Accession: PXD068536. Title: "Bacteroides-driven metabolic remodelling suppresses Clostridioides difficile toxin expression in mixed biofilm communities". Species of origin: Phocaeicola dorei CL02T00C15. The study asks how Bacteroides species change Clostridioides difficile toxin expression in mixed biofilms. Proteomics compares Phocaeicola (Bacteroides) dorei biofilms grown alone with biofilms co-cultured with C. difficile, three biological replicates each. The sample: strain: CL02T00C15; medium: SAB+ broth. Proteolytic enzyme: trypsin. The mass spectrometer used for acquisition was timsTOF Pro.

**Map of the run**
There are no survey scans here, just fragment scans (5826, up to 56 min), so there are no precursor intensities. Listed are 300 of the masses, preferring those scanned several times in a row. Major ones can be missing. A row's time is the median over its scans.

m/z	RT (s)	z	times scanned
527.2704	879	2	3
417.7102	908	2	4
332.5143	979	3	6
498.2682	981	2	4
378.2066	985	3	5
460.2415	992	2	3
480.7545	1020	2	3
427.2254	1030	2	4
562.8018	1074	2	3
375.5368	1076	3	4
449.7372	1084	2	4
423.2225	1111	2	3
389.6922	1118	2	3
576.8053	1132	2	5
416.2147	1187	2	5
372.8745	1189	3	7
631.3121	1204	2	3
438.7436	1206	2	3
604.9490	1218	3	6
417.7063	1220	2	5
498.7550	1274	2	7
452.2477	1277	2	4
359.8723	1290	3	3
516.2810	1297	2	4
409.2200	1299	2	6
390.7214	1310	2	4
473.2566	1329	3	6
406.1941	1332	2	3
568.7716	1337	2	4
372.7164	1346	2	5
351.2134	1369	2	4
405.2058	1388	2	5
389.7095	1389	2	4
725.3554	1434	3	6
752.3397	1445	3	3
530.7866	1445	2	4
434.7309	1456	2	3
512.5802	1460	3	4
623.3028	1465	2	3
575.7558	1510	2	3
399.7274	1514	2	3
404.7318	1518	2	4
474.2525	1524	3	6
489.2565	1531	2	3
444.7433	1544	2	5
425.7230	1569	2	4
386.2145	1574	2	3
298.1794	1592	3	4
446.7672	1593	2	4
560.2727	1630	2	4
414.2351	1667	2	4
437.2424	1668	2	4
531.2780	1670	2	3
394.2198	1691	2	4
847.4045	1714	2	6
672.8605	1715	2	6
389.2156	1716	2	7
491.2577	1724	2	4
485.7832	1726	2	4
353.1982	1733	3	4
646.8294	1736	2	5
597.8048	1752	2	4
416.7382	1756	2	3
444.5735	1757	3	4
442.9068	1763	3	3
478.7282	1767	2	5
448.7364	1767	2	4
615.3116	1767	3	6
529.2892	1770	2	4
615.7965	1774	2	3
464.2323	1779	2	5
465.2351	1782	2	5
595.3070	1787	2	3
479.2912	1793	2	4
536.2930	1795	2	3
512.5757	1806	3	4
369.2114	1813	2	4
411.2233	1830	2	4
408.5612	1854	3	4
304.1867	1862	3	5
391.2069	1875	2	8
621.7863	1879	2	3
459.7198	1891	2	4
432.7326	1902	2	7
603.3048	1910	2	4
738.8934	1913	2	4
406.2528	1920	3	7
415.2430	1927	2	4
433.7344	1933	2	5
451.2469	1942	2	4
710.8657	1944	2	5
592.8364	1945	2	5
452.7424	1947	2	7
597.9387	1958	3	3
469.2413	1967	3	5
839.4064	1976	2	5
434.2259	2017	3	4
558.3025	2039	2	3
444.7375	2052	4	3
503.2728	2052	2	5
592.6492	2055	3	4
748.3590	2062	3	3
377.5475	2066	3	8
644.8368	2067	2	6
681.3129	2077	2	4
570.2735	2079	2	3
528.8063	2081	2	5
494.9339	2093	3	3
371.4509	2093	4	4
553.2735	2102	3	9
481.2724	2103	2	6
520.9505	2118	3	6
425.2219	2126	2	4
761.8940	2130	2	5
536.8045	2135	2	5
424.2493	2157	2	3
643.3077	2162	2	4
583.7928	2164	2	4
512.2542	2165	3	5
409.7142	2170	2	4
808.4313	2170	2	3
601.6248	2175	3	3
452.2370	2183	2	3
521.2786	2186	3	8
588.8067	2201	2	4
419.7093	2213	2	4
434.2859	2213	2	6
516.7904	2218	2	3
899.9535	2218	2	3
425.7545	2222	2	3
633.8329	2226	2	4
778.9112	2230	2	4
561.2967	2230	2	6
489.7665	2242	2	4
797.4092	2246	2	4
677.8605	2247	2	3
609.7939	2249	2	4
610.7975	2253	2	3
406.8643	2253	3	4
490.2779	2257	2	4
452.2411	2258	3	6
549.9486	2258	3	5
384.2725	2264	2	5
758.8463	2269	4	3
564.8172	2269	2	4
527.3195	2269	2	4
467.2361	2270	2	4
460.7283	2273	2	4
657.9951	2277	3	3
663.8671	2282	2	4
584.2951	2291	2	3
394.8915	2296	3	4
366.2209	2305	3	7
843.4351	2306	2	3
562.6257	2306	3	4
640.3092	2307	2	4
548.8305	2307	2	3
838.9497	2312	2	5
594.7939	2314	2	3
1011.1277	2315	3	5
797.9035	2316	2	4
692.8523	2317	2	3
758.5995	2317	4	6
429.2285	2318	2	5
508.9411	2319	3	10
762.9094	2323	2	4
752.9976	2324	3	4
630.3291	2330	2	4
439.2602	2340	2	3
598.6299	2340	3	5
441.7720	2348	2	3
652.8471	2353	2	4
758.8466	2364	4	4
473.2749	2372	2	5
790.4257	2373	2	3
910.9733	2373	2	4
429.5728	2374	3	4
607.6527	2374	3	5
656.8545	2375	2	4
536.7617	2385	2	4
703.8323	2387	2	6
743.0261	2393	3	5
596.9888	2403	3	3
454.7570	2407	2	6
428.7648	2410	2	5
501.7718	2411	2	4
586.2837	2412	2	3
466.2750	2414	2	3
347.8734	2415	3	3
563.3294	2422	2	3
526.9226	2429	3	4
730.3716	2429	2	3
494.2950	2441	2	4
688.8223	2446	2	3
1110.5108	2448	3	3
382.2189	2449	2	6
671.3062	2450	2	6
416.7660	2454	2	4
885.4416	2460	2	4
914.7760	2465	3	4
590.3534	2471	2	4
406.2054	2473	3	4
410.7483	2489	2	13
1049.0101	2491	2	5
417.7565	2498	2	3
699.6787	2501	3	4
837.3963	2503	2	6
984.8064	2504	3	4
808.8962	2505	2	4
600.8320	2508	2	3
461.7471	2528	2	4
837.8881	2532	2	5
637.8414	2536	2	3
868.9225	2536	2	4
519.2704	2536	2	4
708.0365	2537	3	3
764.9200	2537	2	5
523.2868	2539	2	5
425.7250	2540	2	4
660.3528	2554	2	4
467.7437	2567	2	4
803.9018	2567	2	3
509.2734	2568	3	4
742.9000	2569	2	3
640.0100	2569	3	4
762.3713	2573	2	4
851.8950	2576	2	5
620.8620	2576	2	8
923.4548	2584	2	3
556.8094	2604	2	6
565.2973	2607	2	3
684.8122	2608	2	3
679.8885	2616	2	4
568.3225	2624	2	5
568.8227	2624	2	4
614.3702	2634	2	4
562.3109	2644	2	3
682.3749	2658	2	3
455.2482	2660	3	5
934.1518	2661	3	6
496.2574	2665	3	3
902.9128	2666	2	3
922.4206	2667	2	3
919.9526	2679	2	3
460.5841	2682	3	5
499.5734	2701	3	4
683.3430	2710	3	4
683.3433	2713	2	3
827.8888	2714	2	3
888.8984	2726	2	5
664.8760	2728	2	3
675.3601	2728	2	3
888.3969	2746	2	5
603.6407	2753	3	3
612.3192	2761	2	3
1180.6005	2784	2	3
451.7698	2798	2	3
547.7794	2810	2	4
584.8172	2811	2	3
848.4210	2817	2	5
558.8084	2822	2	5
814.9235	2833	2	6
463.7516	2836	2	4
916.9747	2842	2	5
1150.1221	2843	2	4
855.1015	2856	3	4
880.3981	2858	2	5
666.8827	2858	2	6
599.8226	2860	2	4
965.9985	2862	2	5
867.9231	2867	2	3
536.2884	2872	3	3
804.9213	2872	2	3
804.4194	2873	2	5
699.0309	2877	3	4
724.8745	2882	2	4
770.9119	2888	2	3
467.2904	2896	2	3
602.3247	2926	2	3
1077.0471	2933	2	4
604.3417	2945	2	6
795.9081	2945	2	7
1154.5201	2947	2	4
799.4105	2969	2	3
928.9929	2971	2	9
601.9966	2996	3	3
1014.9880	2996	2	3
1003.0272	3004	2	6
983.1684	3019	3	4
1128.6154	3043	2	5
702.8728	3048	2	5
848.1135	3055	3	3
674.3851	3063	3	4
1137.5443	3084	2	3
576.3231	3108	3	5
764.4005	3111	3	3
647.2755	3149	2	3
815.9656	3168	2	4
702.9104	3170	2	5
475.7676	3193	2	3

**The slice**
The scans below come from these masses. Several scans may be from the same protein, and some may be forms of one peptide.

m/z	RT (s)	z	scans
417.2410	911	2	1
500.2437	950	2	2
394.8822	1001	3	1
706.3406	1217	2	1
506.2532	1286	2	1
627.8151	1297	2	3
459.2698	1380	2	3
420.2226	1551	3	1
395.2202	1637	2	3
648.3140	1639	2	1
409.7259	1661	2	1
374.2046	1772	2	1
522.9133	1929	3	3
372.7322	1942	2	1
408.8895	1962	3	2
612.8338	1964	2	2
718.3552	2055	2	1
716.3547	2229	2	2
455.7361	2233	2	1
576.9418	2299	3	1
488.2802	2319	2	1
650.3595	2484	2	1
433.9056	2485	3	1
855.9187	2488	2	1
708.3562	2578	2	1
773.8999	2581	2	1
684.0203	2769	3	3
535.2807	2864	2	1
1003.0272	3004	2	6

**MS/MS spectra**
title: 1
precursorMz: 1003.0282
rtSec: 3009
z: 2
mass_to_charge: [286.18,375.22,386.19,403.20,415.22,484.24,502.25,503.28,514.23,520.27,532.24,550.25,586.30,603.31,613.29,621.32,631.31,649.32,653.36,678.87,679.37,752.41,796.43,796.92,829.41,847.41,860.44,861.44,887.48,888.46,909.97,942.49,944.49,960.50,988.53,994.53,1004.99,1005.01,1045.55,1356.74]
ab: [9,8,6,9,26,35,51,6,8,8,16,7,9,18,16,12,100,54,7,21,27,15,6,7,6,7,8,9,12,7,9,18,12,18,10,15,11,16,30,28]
Proposed peptide: VDLAEQIYLWRQDLDK (confidence 60%); or anything else (confidence 40%)
From: Lactate utilization protein (FSA04_01660, A0A5C6LI48), if the peptide is right
Fragment matches: 375.22 y3, 942.49 y7-H2O, 944.49 y15-H2O²⁺, 960.50 y7, 994.53 prec-NH3²⁺, 1045.55 b9

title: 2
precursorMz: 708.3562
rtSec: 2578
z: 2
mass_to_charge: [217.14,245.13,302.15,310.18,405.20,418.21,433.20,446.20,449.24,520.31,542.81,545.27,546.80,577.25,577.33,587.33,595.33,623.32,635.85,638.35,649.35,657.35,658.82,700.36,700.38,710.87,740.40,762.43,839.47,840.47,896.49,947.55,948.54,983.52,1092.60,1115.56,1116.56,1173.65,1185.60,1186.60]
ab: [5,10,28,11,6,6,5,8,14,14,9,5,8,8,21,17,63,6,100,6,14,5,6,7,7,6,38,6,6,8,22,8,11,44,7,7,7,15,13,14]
Proposed peptide: VMAMSGVYGPIYK (confidence 99%)
From: DUF6242 domain-containing protein (F2Y51_07085, A0A4Q5HVW2)
Fragment matches: 302.15 b3, 310.18 y2, 405.20 a4, 433.20 b4, 520.31 y4, 577.25 b6, 577.33 y5, 658.82 y12²⁺, 740.40 y6, 839.47 y7, 896.49 y8, 983.52 y9, 1185.60 y11, 1186.60 y11 iso1

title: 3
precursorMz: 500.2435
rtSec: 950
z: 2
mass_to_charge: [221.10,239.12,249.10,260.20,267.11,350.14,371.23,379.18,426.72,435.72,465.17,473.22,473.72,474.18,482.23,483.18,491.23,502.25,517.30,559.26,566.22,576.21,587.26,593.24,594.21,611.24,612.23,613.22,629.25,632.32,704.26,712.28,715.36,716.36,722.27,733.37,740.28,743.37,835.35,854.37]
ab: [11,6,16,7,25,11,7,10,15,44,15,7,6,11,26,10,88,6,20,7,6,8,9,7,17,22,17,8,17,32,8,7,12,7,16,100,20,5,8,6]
Proposed peptide: EHTDEQLK (confidence 99%)
From: Redoxin domain-containing protein (CE91St7_05260, A0A076IY34)
Fragment matches: 239.12 a2, 249.10 b2-H2O, 260.20 y2, 267.11 b2, 350.14 b3-H2O, 371.23 y3-NH3, 426.72 y7-H2O²⁺, 435.72 y7²⁺, 465.17 b4-H2O, 474.18 TDEQ internal, 483.18 b4, 491.23 prec-H2O²⁺, 517.30 y4, 594.21 b5-H2O, 612.23 b5, 632.32 y5, 715.36 y6-H2O, 716.36 y6-NH3, 722.27 b6-H2O, 733.37 y6, 740.28 b6, 835.35 b7-H2O

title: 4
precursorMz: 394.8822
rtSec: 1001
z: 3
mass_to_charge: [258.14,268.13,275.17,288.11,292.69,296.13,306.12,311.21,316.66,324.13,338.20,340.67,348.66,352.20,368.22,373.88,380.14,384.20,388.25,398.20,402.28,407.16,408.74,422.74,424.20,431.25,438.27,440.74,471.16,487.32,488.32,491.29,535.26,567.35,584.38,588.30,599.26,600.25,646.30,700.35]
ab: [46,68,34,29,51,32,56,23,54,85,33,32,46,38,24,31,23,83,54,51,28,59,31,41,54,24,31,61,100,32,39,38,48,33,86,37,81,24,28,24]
Proposed peptide: HGEM(+15.99)KPVIQK (confidence 99%)
From: Pyrophosphate--fructose 6-phosphate 1-phosphotransferase (pfp, A0AB35C4Z3)
Fragment matches: 258.14 y2-NH3, 275.17 y2, 292.69 y5²⁺, 296.13 a3, 306.12 b3-H2O, 324.13 b3, 348.66 b6²⁺, 388.25 y3, 398.20 b7²⁺, 407.16 b4-CH4SO, 438.27 PVIQ internal, 471.16 b4, 487.32 y4, 535.26 b5-CH4SO, 567.35 y5-NH3, 584.38 y5, 599.26 b5

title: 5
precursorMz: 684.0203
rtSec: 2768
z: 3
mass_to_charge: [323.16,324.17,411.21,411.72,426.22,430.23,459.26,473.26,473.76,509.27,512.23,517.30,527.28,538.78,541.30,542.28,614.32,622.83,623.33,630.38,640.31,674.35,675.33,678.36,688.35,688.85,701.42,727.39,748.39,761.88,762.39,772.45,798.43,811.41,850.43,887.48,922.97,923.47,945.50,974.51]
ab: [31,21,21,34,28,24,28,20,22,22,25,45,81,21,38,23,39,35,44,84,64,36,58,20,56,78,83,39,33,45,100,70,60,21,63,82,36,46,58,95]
Proposed peptide: IKELNEAFMSDAALQIEK (confidence 99%)
From: Histone H1 (CE91St7_31590, A0A076J7J6)
Fragment matches: 473.26 b8²⁺, 517.30 y4, 538.78 b9²⁺, 630.38 y5, 675.33 b12²⁺, 678.36 prec-NH3³⁺, 701.42 y6, 727.39 b6, 772.45 y7, 798.43 b7, 887.48 y8, 945.50 b8, 974.51 y9

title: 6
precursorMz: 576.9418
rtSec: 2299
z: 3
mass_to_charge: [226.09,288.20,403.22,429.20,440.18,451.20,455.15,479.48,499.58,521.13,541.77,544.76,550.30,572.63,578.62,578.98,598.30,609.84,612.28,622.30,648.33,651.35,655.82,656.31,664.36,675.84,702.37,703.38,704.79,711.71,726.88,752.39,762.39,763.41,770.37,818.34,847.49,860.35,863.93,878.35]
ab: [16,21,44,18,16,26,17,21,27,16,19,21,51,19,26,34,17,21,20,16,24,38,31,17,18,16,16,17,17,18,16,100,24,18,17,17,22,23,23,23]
Proposed peptide: KDEMGSETVTTFDIR (confidence 90%)
From: S-ribosylhomocysteine lyase (luxS, A0A412ZCC2)
Fragment matches: 288.20 y2, 403.22 y3, 550.30 y4, 651.35 y5, 752.39 y6, 860.35 b8-H2O, 878.35 b8

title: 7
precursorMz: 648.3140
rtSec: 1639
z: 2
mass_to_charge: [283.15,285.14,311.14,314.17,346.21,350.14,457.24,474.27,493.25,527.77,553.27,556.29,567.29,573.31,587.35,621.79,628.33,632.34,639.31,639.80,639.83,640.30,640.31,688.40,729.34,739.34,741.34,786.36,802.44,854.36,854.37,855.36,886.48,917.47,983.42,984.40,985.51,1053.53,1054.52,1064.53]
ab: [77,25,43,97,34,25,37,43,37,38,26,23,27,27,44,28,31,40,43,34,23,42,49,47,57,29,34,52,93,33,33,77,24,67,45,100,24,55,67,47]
Proposed peptide: GSSFDNTIQAQK (confidence 99%)
From: DUF6242 domain-containing protein (F2Y51_07085, A0A4Q5HVW2)
Fragment matches: 346.21 y3, 350.14 SFD internal, 457.24 y4-NH3, 474.27 y4, 567.29 y10-H2O²⁺, 587.35 y5, 639.31 prec-H2O²⁺, 639.80 prec-NH3²⁺, 640.30 prec-NH3²⁺ iso1, 688.40 y6, 802.44 y7, 917.47 y8, 1064.53 y9

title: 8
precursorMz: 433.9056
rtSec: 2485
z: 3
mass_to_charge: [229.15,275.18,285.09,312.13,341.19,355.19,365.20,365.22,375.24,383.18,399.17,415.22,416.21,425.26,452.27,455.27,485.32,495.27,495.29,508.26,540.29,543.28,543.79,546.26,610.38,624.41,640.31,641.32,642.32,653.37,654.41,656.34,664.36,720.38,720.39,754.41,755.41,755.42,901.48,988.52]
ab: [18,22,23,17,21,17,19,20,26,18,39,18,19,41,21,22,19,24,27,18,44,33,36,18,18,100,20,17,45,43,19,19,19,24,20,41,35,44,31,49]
Proposed peptide: TIPSFTIDHIR (confidence 99%)
From: S-ribosylhomocysteine lyase (luxS, A0A412ZCC2)
Fragment matches: 425.26 y3, 540.29 y4, 543.28 y9²⁺, 543.79 y9²⁺ iso1, 653.37 y5, 754.41 y6, 901.48 y7, 988.52 y8

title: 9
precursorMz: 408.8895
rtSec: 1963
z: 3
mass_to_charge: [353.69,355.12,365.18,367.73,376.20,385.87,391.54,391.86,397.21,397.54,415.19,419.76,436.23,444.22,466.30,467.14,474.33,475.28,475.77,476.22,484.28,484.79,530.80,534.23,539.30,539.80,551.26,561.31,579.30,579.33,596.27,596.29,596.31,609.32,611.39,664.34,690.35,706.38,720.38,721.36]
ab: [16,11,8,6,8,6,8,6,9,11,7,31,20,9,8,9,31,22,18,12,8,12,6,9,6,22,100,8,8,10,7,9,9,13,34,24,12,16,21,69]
Proposed peptide: EQENLHLTLK (confidence 90%)
From: Riboflavin synthase (CE91St7_31670, A0A076J343)
Fragment matches: 419.76 y7²⁺, 474.33 y4, 475.28 y8-H2O²⁺, 475.77 y8-NH3²⁺, 484.28 y8²⁺, 539.30 y9-H2O²⁺, 539.80 y9-NH3²⁺, 596.27 b5-H2O, 611.39 y5

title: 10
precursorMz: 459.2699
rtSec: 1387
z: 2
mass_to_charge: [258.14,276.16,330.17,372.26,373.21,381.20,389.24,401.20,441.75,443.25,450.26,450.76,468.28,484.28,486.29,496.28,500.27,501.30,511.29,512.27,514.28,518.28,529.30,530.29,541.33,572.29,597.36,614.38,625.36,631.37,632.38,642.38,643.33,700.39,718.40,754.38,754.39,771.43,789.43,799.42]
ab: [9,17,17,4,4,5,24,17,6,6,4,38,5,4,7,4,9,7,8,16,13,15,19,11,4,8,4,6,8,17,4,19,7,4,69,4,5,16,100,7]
Proposed peptide: KASLELEK (confidence 65%); or KASLEIEK (confidence 35%)
From: Histone H1 (CE91St7_31590, A0A076J7J6)
Fragment matches for the first candidate: 258.14 y2-H2O, 276.16 y2, 330.17 SLE internal, 389.24 y3, 401.20 ASLE internal, 443.25 SLEL internal, 450.26 prec-H2O²⁺, 450.76 prec-NH3²⁺, 500.27 y4-H2O, 501.30 a5, 511.29 b5-H2O, 512.27 b5-NH3, 518.28 y4, 529.30 b5, 614.38 a6, 625.36 b6-NH3, 631.37 y5, 642.38 b6, 700.39 y6-H2O, 718.40 y6, 771.43 b7, 789.43 y7

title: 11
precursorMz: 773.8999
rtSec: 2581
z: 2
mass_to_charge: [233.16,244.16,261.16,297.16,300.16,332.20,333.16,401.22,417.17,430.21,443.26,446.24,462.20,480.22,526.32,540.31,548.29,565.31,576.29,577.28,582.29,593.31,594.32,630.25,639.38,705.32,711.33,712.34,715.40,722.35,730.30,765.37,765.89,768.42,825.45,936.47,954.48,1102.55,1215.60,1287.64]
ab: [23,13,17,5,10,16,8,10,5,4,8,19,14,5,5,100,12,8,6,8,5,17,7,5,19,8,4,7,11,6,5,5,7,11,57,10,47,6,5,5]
Proposed peptide: FIANFEGEVPGAAPK (confidence 99%)
From: S-ribosylhomocysteine lyase (luxS, A0A412ZCC2)
Fragment matches: 233.16 a2, 244.16 y2, 261.16 b2, 297.16 PGAA internal, 332.20 b3, 333.16 ANF internal, 443.26 y5, 446.24 b4, 462.20 ANFE internal, 540.31 y6, 565.31 a5, 576.29 b5-NH3, 593.31 b5, 639.38 y7, 705.32 b6-NH3, 722.35 b6, 765.37 prec-NH3²⁺, 768.42 y8, 825.45 y9, 936.47 y10-H2O, 954.48 y10, 1215.60 y12

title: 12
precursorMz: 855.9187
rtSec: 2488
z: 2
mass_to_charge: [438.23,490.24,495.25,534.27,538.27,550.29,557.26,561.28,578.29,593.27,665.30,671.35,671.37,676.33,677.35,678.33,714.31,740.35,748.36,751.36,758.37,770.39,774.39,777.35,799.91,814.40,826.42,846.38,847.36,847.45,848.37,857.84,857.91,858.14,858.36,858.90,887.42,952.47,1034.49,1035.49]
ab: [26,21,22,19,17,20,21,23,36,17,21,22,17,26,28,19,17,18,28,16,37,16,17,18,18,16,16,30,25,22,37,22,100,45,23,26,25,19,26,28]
Proposed peptide: YLETAVFEPTNAEAR (confidence 90%)
From: Lactaldehyde reductase (fucO, A0A5C6KWA4)
Fragment matches: 550.29 a5, 578.29 b5, 677.35 b6, 758.37 y7, 774.39 y14²⁺, 887.42 y8, 1034.49 y9, 1035.49 y9 iso1

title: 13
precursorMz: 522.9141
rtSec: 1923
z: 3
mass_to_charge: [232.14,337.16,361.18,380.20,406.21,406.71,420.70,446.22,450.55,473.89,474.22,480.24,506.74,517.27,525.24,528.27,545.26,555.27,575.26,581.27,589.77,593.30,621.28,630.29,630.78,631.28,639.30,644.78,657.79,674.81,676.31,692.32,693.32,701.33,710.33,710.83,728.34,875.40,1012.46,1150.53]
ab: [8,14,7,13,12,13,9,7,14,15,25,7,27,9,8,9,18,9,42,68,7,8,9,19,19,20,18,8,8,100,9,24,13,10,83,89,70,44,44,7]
Proposed peptide: FAAQHHFFGYEGR (confidence 99%)
From: Pyrophosphate--fructose 6-phosphate 1-phosphotransferase (pfp, A0AB35C4Z3)
Fragment matches: 232.14 y2, 337.16 AQH internal, 361.18 y3, 473.89 y12³⁺, 474.22 AQHH internal, 506.74 y8²⁺, 555.27 b5, 575.26 y9²⁺, 581.27 y5, 630.29 y10-H2O²⁺, 630.78 y10-NH3²⁺, 631.28 y10-NH3²⁺ iso1, 639.30 y10²⁺, 674.81 y11²⁺, 692.32 b6, 701.33 y12-H2O²⁺, 710.33 y12²⁺, 710.83 y12²⁺ iso1, 728.34 y6, 875.40 y7, 1012.46 y8

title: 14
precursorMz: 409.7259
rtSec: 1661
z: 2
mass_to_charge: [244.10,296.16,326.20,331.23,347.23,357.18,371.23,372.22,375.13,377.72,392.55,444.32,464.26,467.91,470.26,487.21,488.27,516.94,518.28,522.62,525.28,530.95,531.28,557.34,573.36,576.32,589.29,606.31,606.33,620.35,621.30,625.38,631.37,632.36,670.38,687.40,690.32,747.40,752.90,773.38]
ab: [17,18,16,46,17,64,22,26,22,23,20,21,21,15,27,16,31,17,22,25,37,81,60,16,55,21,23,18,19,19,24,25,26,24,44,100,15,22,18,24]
Proposed peptide: MNELIAK (confidence 95%)
From: Histone H1 (CE91St7_31590, A0A076J7J6)
Fragment matches: 331.23 y3, 357.18 NEL internal, 444.32 y4, 470.26 NELI internal, 573.36 y5, 670.38 y6-NH3, 687.40 y6

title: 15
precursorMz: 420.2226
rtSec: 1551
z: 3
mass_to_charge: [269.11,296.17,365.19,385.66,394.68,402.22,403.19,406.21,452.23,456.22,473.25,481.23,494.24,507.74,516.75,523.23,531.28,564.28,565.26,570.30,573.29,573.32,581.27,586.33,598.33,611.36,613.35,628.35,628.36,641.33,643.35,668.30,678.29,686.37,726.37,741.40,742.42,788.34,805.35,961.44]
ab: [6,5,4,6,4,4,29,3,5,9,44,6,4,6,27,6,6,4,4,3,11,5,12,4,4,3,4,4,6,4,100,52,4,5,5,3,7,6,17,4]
Proposed peptide: LIAGVHSEYNR (confidence 99%)
From: DUF6242 domain-containing protein (F2Y51_07085, A0A4Q5HVW2)
Fragment matches: 365.19 AGVH internal, 394.68 y6-NH3²⁺, 403.19 y6²⁺, 452.23 y3, 481.23 y8²⁺, 507.74 y9-H2O²⁺, 516.75 y9²⁺, 564.28 y10-H2O²⁺, 573.29 y10²⁺, 581.27 y4, 668.30 y5, 788.34 y6-NH3, 805.35 y6, 961.44 y8

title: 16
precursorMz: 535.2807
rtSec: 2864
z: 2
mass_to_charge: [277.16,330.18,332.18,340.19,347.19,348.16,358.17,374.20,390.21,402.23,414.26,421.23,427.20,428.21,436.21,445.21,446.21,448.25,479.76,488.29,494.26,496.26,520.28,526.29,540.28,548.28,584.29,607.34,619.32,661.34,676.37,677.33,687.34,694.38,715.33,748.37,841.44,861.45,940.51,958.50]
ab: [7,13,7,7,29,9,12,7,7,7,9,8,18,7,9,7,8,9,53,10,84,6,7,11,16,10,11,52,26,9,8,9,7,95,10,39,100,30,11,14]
Proposed peptide: EVFSLFAEK (confidence 99%)
From: Redoxin domain-containing protein (CE91St7_05260, A0A076IY34)
Fragment matches: 347.19 y3, 348.16 FAE internal, 358.17 b3-H2O, 421.23 y7²⁺, 445.21 b4-H2O, 494.26 y4, 607.34 y5, 694.38 y6, 841.44 y7, 940.51 y8

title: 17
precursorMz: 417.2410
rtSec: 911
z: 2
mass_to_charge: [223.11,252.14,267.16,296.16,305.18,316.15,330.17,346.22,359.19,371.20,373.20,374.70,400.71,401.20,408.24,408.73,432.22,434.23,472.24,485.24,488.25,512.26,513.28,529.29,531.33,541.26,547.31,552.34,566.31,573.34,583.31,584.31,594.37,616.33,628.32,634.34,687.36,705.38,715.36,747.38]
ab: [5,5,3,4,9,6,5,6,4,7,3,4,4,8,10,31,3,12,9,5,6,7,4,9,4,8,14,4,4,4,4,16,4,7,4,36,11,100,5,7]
Proposed peptide: KASLEASK (confidence 99%)
From: Histone H1 (CE91St7_31590, A0A076J7J6)
Fragment matches: 305.18 y3, 330.17 SLE internal, 401.20 ASLE internal, 408.24 prec-H2O²⁺, 408.73 prec-NH3²⁺, 434.23 y4, 512.26 b5-NH3, 529.29 b5, 547.31 y5, 583.31 b6-NH3, 616.33 y6-H2O, 634.34 y6, 687.36 b7, 705.38 y7

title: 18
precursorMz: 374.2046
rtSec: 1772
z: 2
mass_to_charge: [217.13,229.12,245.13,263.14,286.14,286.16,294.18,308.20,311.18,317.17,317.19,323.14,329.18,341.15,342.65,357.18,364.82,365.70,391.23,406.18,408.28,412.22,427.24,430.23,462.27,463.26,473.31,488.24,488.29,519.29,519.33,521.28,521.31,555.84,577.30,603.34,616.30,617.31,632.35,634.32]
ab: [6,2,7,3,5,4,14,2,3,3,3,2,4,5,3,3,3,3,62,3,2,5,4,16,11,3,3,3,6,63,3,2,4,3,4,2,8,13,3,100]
Proposed peptide: LDGAPFK (confidence 99%)
From: Pyrophosphate--fructose 6-phosphate 1-phosphotransferase (pfp, A0AB35C4Z3)
Fragment matches: 286.14 b3, 294.18 y2, 329.18 a4, 341.15 DGAP internal, 357.18 b4, 391.23 y3, 462.27 y4, 519.29 y5, 616.30 y6-H2O, 634.32 y6

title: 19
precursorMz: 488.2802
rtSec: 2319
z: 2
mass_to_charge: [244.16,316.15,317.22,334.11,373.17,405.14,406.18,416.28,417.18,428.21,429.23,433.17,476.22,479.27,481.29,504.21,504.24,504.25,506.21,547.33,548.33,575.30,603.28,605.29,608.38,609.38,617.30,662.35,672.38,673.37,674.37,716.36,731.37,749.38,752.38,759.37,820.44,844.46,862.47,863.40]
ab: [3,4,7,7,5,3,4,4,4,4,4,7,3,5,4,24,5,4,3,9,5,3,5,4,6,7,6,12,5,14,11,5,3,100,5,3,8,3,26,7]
Proposed peptide: LLSDMVAVK (confidence 99%)
From: Pyrophosphate--fructose 6-phosphate 1-phosphotransferase (pfp, A0AB35C4Z3)
Fragment matches: 316.15 LSD internal, 317.22 y3, 334.11 SDM internal, 416.28 y4, 429.23 b4, 433.17 SDMV internal, 479.27 prec-H2O²⁺, 547.33 y5, 662.35 y6, 731.37 y7-H2O, 749.38 y7, 844.46 y8-H2O, 862.47 y8

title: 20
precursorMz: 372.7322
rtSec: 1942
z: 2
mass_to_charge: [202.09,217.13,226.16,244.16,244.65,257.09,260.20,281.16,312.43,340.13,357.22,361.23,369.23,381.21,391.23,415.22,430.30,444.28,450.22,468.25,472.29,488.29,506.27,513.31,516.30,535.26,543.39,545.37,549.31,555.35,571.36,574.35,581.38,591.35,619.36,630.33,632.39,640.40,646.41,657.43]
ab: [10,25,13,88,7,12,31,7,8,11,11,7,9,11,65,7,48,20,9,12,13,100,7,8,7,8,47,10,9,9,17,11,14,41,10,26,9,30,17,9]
Proposed peptide: SNIGLLK (confidence 95%)
From: Riboflavin synthase (CE91St7_31670, A0A076J343)
Fragment matches: 202.09 b2, 260.20 y2, 430.30 y4, 468.25 b5-NH3, 543.39 y5, 640.40 y6-NH3, 657.43 y6

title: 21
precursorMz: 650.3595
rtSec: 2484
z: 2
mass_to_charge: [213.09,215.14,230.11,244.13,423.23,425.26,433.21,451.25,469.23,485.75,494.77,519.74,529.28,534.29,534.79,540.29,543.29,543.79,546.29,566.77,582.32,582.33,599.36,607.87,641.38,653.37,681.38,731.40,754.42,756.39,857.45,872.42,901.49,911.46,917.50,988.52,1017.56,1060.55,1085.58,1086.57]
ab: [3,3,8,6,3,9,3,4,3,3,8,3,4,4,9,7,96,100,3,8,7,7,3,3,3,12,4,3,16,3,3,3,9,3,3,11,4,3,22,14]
The same neutral mass as scan 8, at another charge and at about the same time. The peaks in common include that scan's y3, y4, y5, y6, y7, y8 and y9²⁺.
Proposed peptide: TIPSFTIDHIR (confidence 99%)
From: S-ribosylhomocysteine lyase (luxS, A0A412ZCC2)
Fragment matches: 215.14 b2, 425.26 y3, 433.21 PSFT internal, 451.25 y7²⁺, 485.75 y8-H2O²⁺, 494.77 y8²⁺, 534.29 y9-H2O²⁺, 540.29 y4, 543.29 y9²⁺, 543.79 y9²⁺ iso1, 546.29 b5, 653.37 y5, 754.42 y6, 857.45 b8-H2O, 901.49 y7, 988.52 y8, 1085.58 y9

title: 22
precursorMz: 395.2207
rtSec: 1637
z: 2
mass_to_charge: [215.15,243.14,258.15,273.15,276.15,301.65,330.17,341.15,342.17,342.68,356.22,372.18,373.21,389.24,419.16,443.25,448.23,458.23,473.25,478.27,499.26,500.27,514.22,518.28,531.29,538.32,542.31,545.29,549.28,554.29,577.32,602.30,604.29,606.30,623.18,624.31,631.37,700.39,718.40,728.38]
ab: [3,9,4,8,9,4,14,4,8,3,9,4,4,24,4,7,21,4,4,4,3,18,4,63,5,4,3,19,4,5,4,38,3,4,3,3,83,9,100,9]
Proposed peptide: ASLELEK (confidence 65%); or ASLEIEK (confidence 35%)
From: Histone H1 (CE91St7_31590, A0A076J7J6)
Fragment matches for the first candidate: 243.14 LE internal, 258.15 y2-H2O, 276.15 y2, 330.17 SLE internal, 356.22 LEL internal, 372.18 ELE internal, 389.24 y3, 500.27 y4-H2O, 518.28 y4, 631.37 y5, 700.39 y6-H2O, 718.40 y6

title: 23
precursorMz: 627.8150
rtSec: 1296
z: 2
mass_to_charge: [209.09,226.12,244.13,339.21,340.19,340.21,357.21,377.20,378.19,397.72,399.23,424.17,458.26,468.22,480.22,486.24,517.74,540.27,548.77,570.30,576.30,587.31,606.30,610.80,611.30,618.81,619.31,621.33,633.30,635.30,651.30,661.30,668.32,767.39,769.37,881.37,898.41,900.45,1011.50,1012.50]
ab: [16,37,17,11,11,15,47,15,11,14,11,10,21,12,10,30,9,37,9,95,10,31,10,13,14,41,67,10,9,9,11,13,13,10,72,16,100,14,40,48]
Proposed peptide: DKIETQYTEK (confidence 99%)
From: DUF6242 domain-containing protein (F2Y51_07085, A0A4Q5HVW2)
Fragment matches: 226.12 b2-H2O, 244.13 b2, 339.21 b3-H2O, 340.19 b3-NH3, 357.21 b3, 377.20 y3, 540.27 y4, 570.30 y9²⁺, 587.31 b5, 618.81 prec-H2O²⁺, 619.31 prec-NH3²⁺, 651.30 y5-NH3, 668.32 y5, 769.37 y6, 881.37 y7-NH3, 898.41 y7, 1011.50 y8, 1012.50 y8 iso1

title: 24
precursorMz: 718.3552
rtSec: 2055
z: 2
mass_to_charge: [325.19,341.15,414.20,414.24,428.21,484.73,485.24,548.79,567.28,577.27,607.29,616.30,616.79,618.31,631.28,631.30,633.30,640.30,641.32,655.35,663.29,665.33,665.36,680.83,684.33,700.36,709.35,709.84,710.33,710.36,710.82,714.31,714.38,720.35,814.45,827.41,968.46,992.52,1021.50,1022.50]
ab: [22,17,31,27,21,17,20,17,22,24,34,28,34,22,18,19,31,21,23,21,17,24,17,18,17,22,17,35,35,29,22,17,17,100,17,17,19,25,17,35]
Proposed peptide: unidentified

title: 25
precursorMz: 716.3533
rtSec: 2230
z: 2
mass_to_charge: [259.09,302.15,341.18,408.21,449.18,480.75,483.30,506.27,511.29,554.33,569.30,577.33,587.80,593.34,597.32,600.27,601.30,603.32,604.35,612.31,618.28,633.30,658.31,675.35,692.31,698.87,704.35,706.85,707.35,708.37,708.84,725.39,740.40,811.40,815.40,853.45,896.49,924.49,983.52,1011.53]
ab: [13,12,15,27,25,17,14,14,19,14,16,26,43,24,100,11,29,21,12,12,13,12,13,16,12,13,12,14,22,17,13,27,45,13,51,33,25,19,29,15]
Compared with scan 2, the neutral mass is about 15.99 Da heavier. The peaks in common include scan 2's b3, y5, y6, y8 and y9. Moved by the same mass: that scan's b4 to 449.18.
Proposed peptide: VMAM(+15.99)SGVYGPIYK (confidence 99%)
From: DUF6242 domain-containing protein (F2Y51_07085, A0A4Q5HVW2)
Fragment matches: 302.15 b3, 449.18 b4, 569.30 y11-CH4SO²⁺, 577.33 y5, 601.30 y11²⁺, 692.31 b7, 707.35 prec-H2O²⁺, 740.40 y6, 896.49 y8, 983.52 y9

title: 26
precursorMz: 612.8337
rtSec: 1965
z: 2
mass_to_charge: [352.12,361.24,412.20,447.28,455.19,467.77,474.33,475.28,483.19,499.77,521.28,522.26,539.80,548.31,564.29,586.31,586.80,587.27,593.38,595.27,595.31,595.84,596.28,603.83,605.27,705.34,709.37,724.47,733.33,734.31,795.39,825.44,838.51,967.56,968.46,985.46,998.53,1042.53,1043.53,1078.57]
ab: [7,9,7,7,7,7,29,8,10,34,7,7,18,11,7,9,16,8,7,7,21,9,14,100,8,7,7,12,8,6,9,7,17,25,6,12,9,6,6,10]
Proposed peptide: EQENLHLTLK (confidence 99%)
From: Riboflavin synthase (CE91St7_31670, A0A076J343)
Fragment matches: 361.24 y3, 474.33 y4, 483.19 b4-H2O, 539.80 y9-NH3²⁺, 548.31 y9²⁺, 593.38 y5-H2O, 603.83 prec-H2O²⁺, 724.47 y6, 733.33 b6-H2O, 734.31 b6-NH3, 838.51 y7, 967.56 y8

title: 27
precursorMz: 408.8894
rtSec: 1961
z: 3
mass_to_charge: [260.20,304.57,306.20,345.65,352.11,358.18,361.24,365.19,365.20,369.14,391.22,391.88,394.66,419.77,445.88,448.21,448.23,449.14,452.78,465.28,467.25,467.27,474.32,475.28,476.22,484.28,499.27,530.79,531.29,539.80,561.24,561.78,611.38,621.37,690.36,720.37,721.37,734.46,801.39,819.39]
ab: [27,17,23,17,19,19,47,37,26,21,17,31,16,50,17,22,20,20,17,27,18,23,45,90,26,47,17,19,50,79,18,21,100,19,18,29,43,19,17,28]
The same precursor as scan 9 and at about the same time. Recurring here: scan 9's y4, y5, y7²⁺ and y8²⁺.
Proposed peptide: EQENLHLTLK (confidence 99%)
From: Riboflavin synthase (CE91St7_31670, A0A076J343)
Fragment matches: 260.20 y2, 306.20 y5²⁺, 361.24 y3, 365.19 NLH internal, 369.14 b3-H2O, 419.77 y7²⁺, 465.28 LHLT internal, 474.32 y4, 475.28 y8-H2O²⁺, 484.28 y8²⁺, 539.80 y9-NH3²⁺, 611.38 y5

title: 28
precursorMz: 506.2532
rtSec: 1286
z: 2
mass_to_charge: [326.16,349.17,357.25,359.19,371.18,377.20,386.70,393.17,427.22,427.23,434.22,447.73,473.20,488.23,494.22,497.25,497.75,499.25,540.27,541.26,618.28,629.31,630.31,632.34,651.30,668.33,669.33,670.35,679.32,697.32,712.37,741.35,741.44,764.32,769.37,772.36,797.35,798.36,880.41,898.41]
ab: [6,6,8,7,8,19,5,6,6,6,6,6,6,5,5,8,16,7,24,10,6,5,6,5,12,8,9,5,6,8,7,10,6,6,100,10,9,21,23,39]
Relative to scan 23, the neutral mass is about 243.12 Da lighter. Recurring here: scan 23's y3, y4, y5, y6 and y7.
Proposed peptide: IETQYTEK (confidence 99%)
From: DUF6242 domain-containing protein (F2Y51_07085, A0A4Q5HVW2)
Fragment matches: 359.19 y3-H2O, 377.20 y3, 494.22 TQYT internal, 497.25 prec-H2O²⁺, 540.27 y4, 618.28 b5-NH3, 651.30 y5-NH3, 668.33 y5, 769.37 y6, 880.41 y7-H2O, 898.41 y7

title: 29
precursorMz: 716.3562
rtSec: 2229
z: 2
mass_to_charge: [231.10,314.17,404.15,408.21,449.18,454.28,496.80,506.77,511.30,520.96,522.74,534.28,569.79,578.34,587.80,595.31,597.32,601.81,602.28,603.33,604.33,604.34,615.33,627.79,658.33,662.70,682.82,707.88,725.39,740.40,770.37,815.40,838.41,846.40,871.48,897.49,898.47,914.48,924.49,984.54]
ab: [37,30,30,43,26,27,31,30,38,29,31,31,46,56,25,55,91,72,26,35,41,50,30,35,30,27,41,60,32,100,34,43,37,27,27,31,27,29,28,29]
Proposed peptide: VMAM(+15.99)SGVYGPIYK (confidence 55%); or anything else (confidence 45%)
From: DUF6242 domain-containing protein (F2Y51_07085, A0A4Q5HVW2), if the peptide is right
Fragment matches: 449.18 b4, 740.40 y6

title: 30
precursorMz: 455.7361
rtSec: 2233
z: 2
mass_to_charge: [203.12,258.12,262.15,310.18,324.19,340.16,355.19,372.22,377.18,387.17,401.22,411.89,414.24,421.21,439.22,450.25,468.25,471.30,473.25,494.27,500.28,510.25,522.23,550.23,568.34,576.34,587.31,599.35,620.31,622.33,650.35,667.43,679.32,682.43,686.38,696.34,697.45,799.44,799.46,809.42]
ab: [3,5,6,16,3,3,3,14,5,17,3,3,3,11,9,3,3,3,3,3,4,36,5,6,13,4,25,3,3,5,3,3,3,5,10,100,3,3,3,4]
Proposed peptide: TLWAEYK (confidence 99%)
From: Redoxin domain-containing protein (CE91St7_05260, A0A076IY34)
Fragment matches: 258.12 WA internal, 310.18 y2, 387.17 WAE internal, 401.22 b3, 421.21 y3-H2O, 439.22 y3, 510.25 y4, 550.23 WAEY internal, 696.34 y5, 809.42 y6

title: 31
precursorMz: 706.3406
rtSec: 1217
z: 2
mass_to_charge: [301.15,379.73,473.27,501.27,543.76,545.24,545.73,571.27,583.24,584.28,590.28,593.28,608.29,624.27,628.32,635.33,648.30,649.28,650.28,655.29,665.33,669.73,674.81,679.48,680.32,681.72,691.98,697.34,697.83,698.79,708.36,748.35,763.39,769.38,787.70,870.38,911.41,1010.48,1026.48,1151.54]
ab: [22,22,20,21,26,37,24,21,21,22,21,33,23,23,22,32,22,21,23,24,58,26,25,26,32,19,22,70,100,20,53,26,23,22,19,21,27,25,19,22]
Proposed peptide: KGDTVYVNSGEDK (confidence 90%)
From: Large ribosomal subunit protein uL24 (rplX, A0A5C6KQQ3)
Fragment matches: 301.15 b3, 501.27 b5, 624.27 b12-H2O²⁺, 649.28 y6, 697.34 prec-H2O²⁺, 697.83 prec-NH3²⁺, 748.35 y7, 763.39 b7, 911.41 y8, 1010.48 y9

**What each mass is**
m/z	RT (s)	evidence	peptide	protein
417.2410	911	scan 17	KASLEASK	Histone H1 (A0A076J7J6)
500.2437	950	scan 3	EHTDEQLK	Redoxin domain-containing protein (A0A076IY34)
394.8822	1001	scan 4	HGEM(+15.99)KPVIQK	pfp
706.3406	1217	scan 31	KGDTVYVNSGEDK	rplX
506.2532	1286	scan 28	IETQYTEK	DUF6242 domain-containing protein (A0A4Q5HVW2)
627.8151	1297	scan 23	DKIETQYTEK	DUF6242 domain-containing protein (A0A4Q5HVW2)
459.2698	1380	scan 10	KASLELEK (I or L uncertain)	Histone H1 (A0A076J7J6)
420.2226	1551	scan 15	LIAGVHSEYNR	DUF6242 domain-containing protein (A0A4Q5HVW2)
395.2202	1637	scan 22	ASLELEK (I or L uncertain)	Histone H1 (A0A076J7J6)
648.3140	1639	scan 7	GSSFDNTIQAQK	DUF6242 domain-containing protein (A0A4Q5HVW2)
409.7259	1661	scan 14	MNELIAK	Histone H1 (A0A076J7J6)
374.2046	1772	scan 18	LDGAPFK	pfp
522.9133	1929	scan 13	FAAQHHFFGYEGR	pfp
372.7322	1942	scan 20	SNIGLLK	Riboflavin synthase (A0A076J343)
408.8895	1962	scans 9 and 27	EQENLHLTLK	Riboflavin synthase (A0A076J343)
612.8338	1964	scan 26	EQENLHLTLK	Riboflavin synthase (A0A076J343)
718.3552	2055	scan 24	no label	-
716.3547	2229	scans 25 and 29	VMAM(+15.99)SGVYGPIYK	DUF6242 domain-containing protein (A0A4Q5HVW2)
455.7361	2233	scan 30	TLWAEYK	Redoxin domain-containing protein (A0A076IY34)
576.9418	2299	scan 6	KDEMGSETVTTFDIR	luxS
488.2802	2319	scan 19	LLSDMVAVK	pfp
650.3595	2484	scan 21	TIPSFTIDHIR	luxS
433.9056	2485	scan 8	TIPSFTIDHIR	luxS
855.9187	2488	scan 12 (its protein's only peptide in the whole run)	YLETAVFEPTNAEAR	fucO (rests on one peptide)
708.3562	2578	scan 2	VMAMSGVYGPIYK	DUF6242 domain-containing protein (A0A4Q5HVW2)
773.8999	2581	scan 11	FIANFEGEVPGAAPK	luxS
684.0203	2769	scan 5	IKELNEAFMSDAALQIEK	Histone H1 (A0A076J7J6)
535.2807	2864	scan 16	EVFSLFAEK	Redoxin domain-containing protein (A0A076IY34)
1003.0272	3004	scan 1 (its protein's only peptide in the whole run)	VDLAEQIYLWRQDLDK (uncertain)	Lactate utilization protein (A0A5C6LI48), if the peptide is right (rests on one peptide)

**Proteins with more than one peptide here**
- Scans 2, 7, 15, 23, 25 and 28: 5 peptides of DUF6242 domain-containing protein (F2Y51_07085, A0A4Q5HVW2). These scans cover residues 45-54, 135-147, 166-177 and 262-272 of its 465 residues. Scan 29 may belong here too.
- Scans 3, 16 and 30: 3 peptides of Redoxin domain-containing protein (CE91St7_05260, A0A076IY34). These scans cover residues 75-81, 94-101 and 120-128 of its 166 residues.
- Scans 4, 13, 18 and 19: 4 peptides of Pyrophosphate--fructose 6-phosphate 1-phosphotransferase (pfp, A0AB35C4Z3). These scans cover residues 389-397, 411-423, 484-493 and 498-504 of its 547 residues.
- Scans 5, 10, 14, 17 and 22: 5 peptides of Histone H1 (CE91St7_31590, A0A076J7J6). These scans cover residues 1-25, 36-43 and 50-57 of its 57 residues.
- Scans 6, 8, 11 and 21: 3 peptides of S-ribosylhomocysteine lyase (luxS, A0A412ZCC2). These scans cover residues 3-13, 23-37 and 108-122 of its 161 residues.
- Scans 9, 20, 26 and 27: 2 peptides of Riboflavin synthase (CE91St7_31670, A0A076J343). These scans cover residues 18-27 and 69-75 of its 200 residues.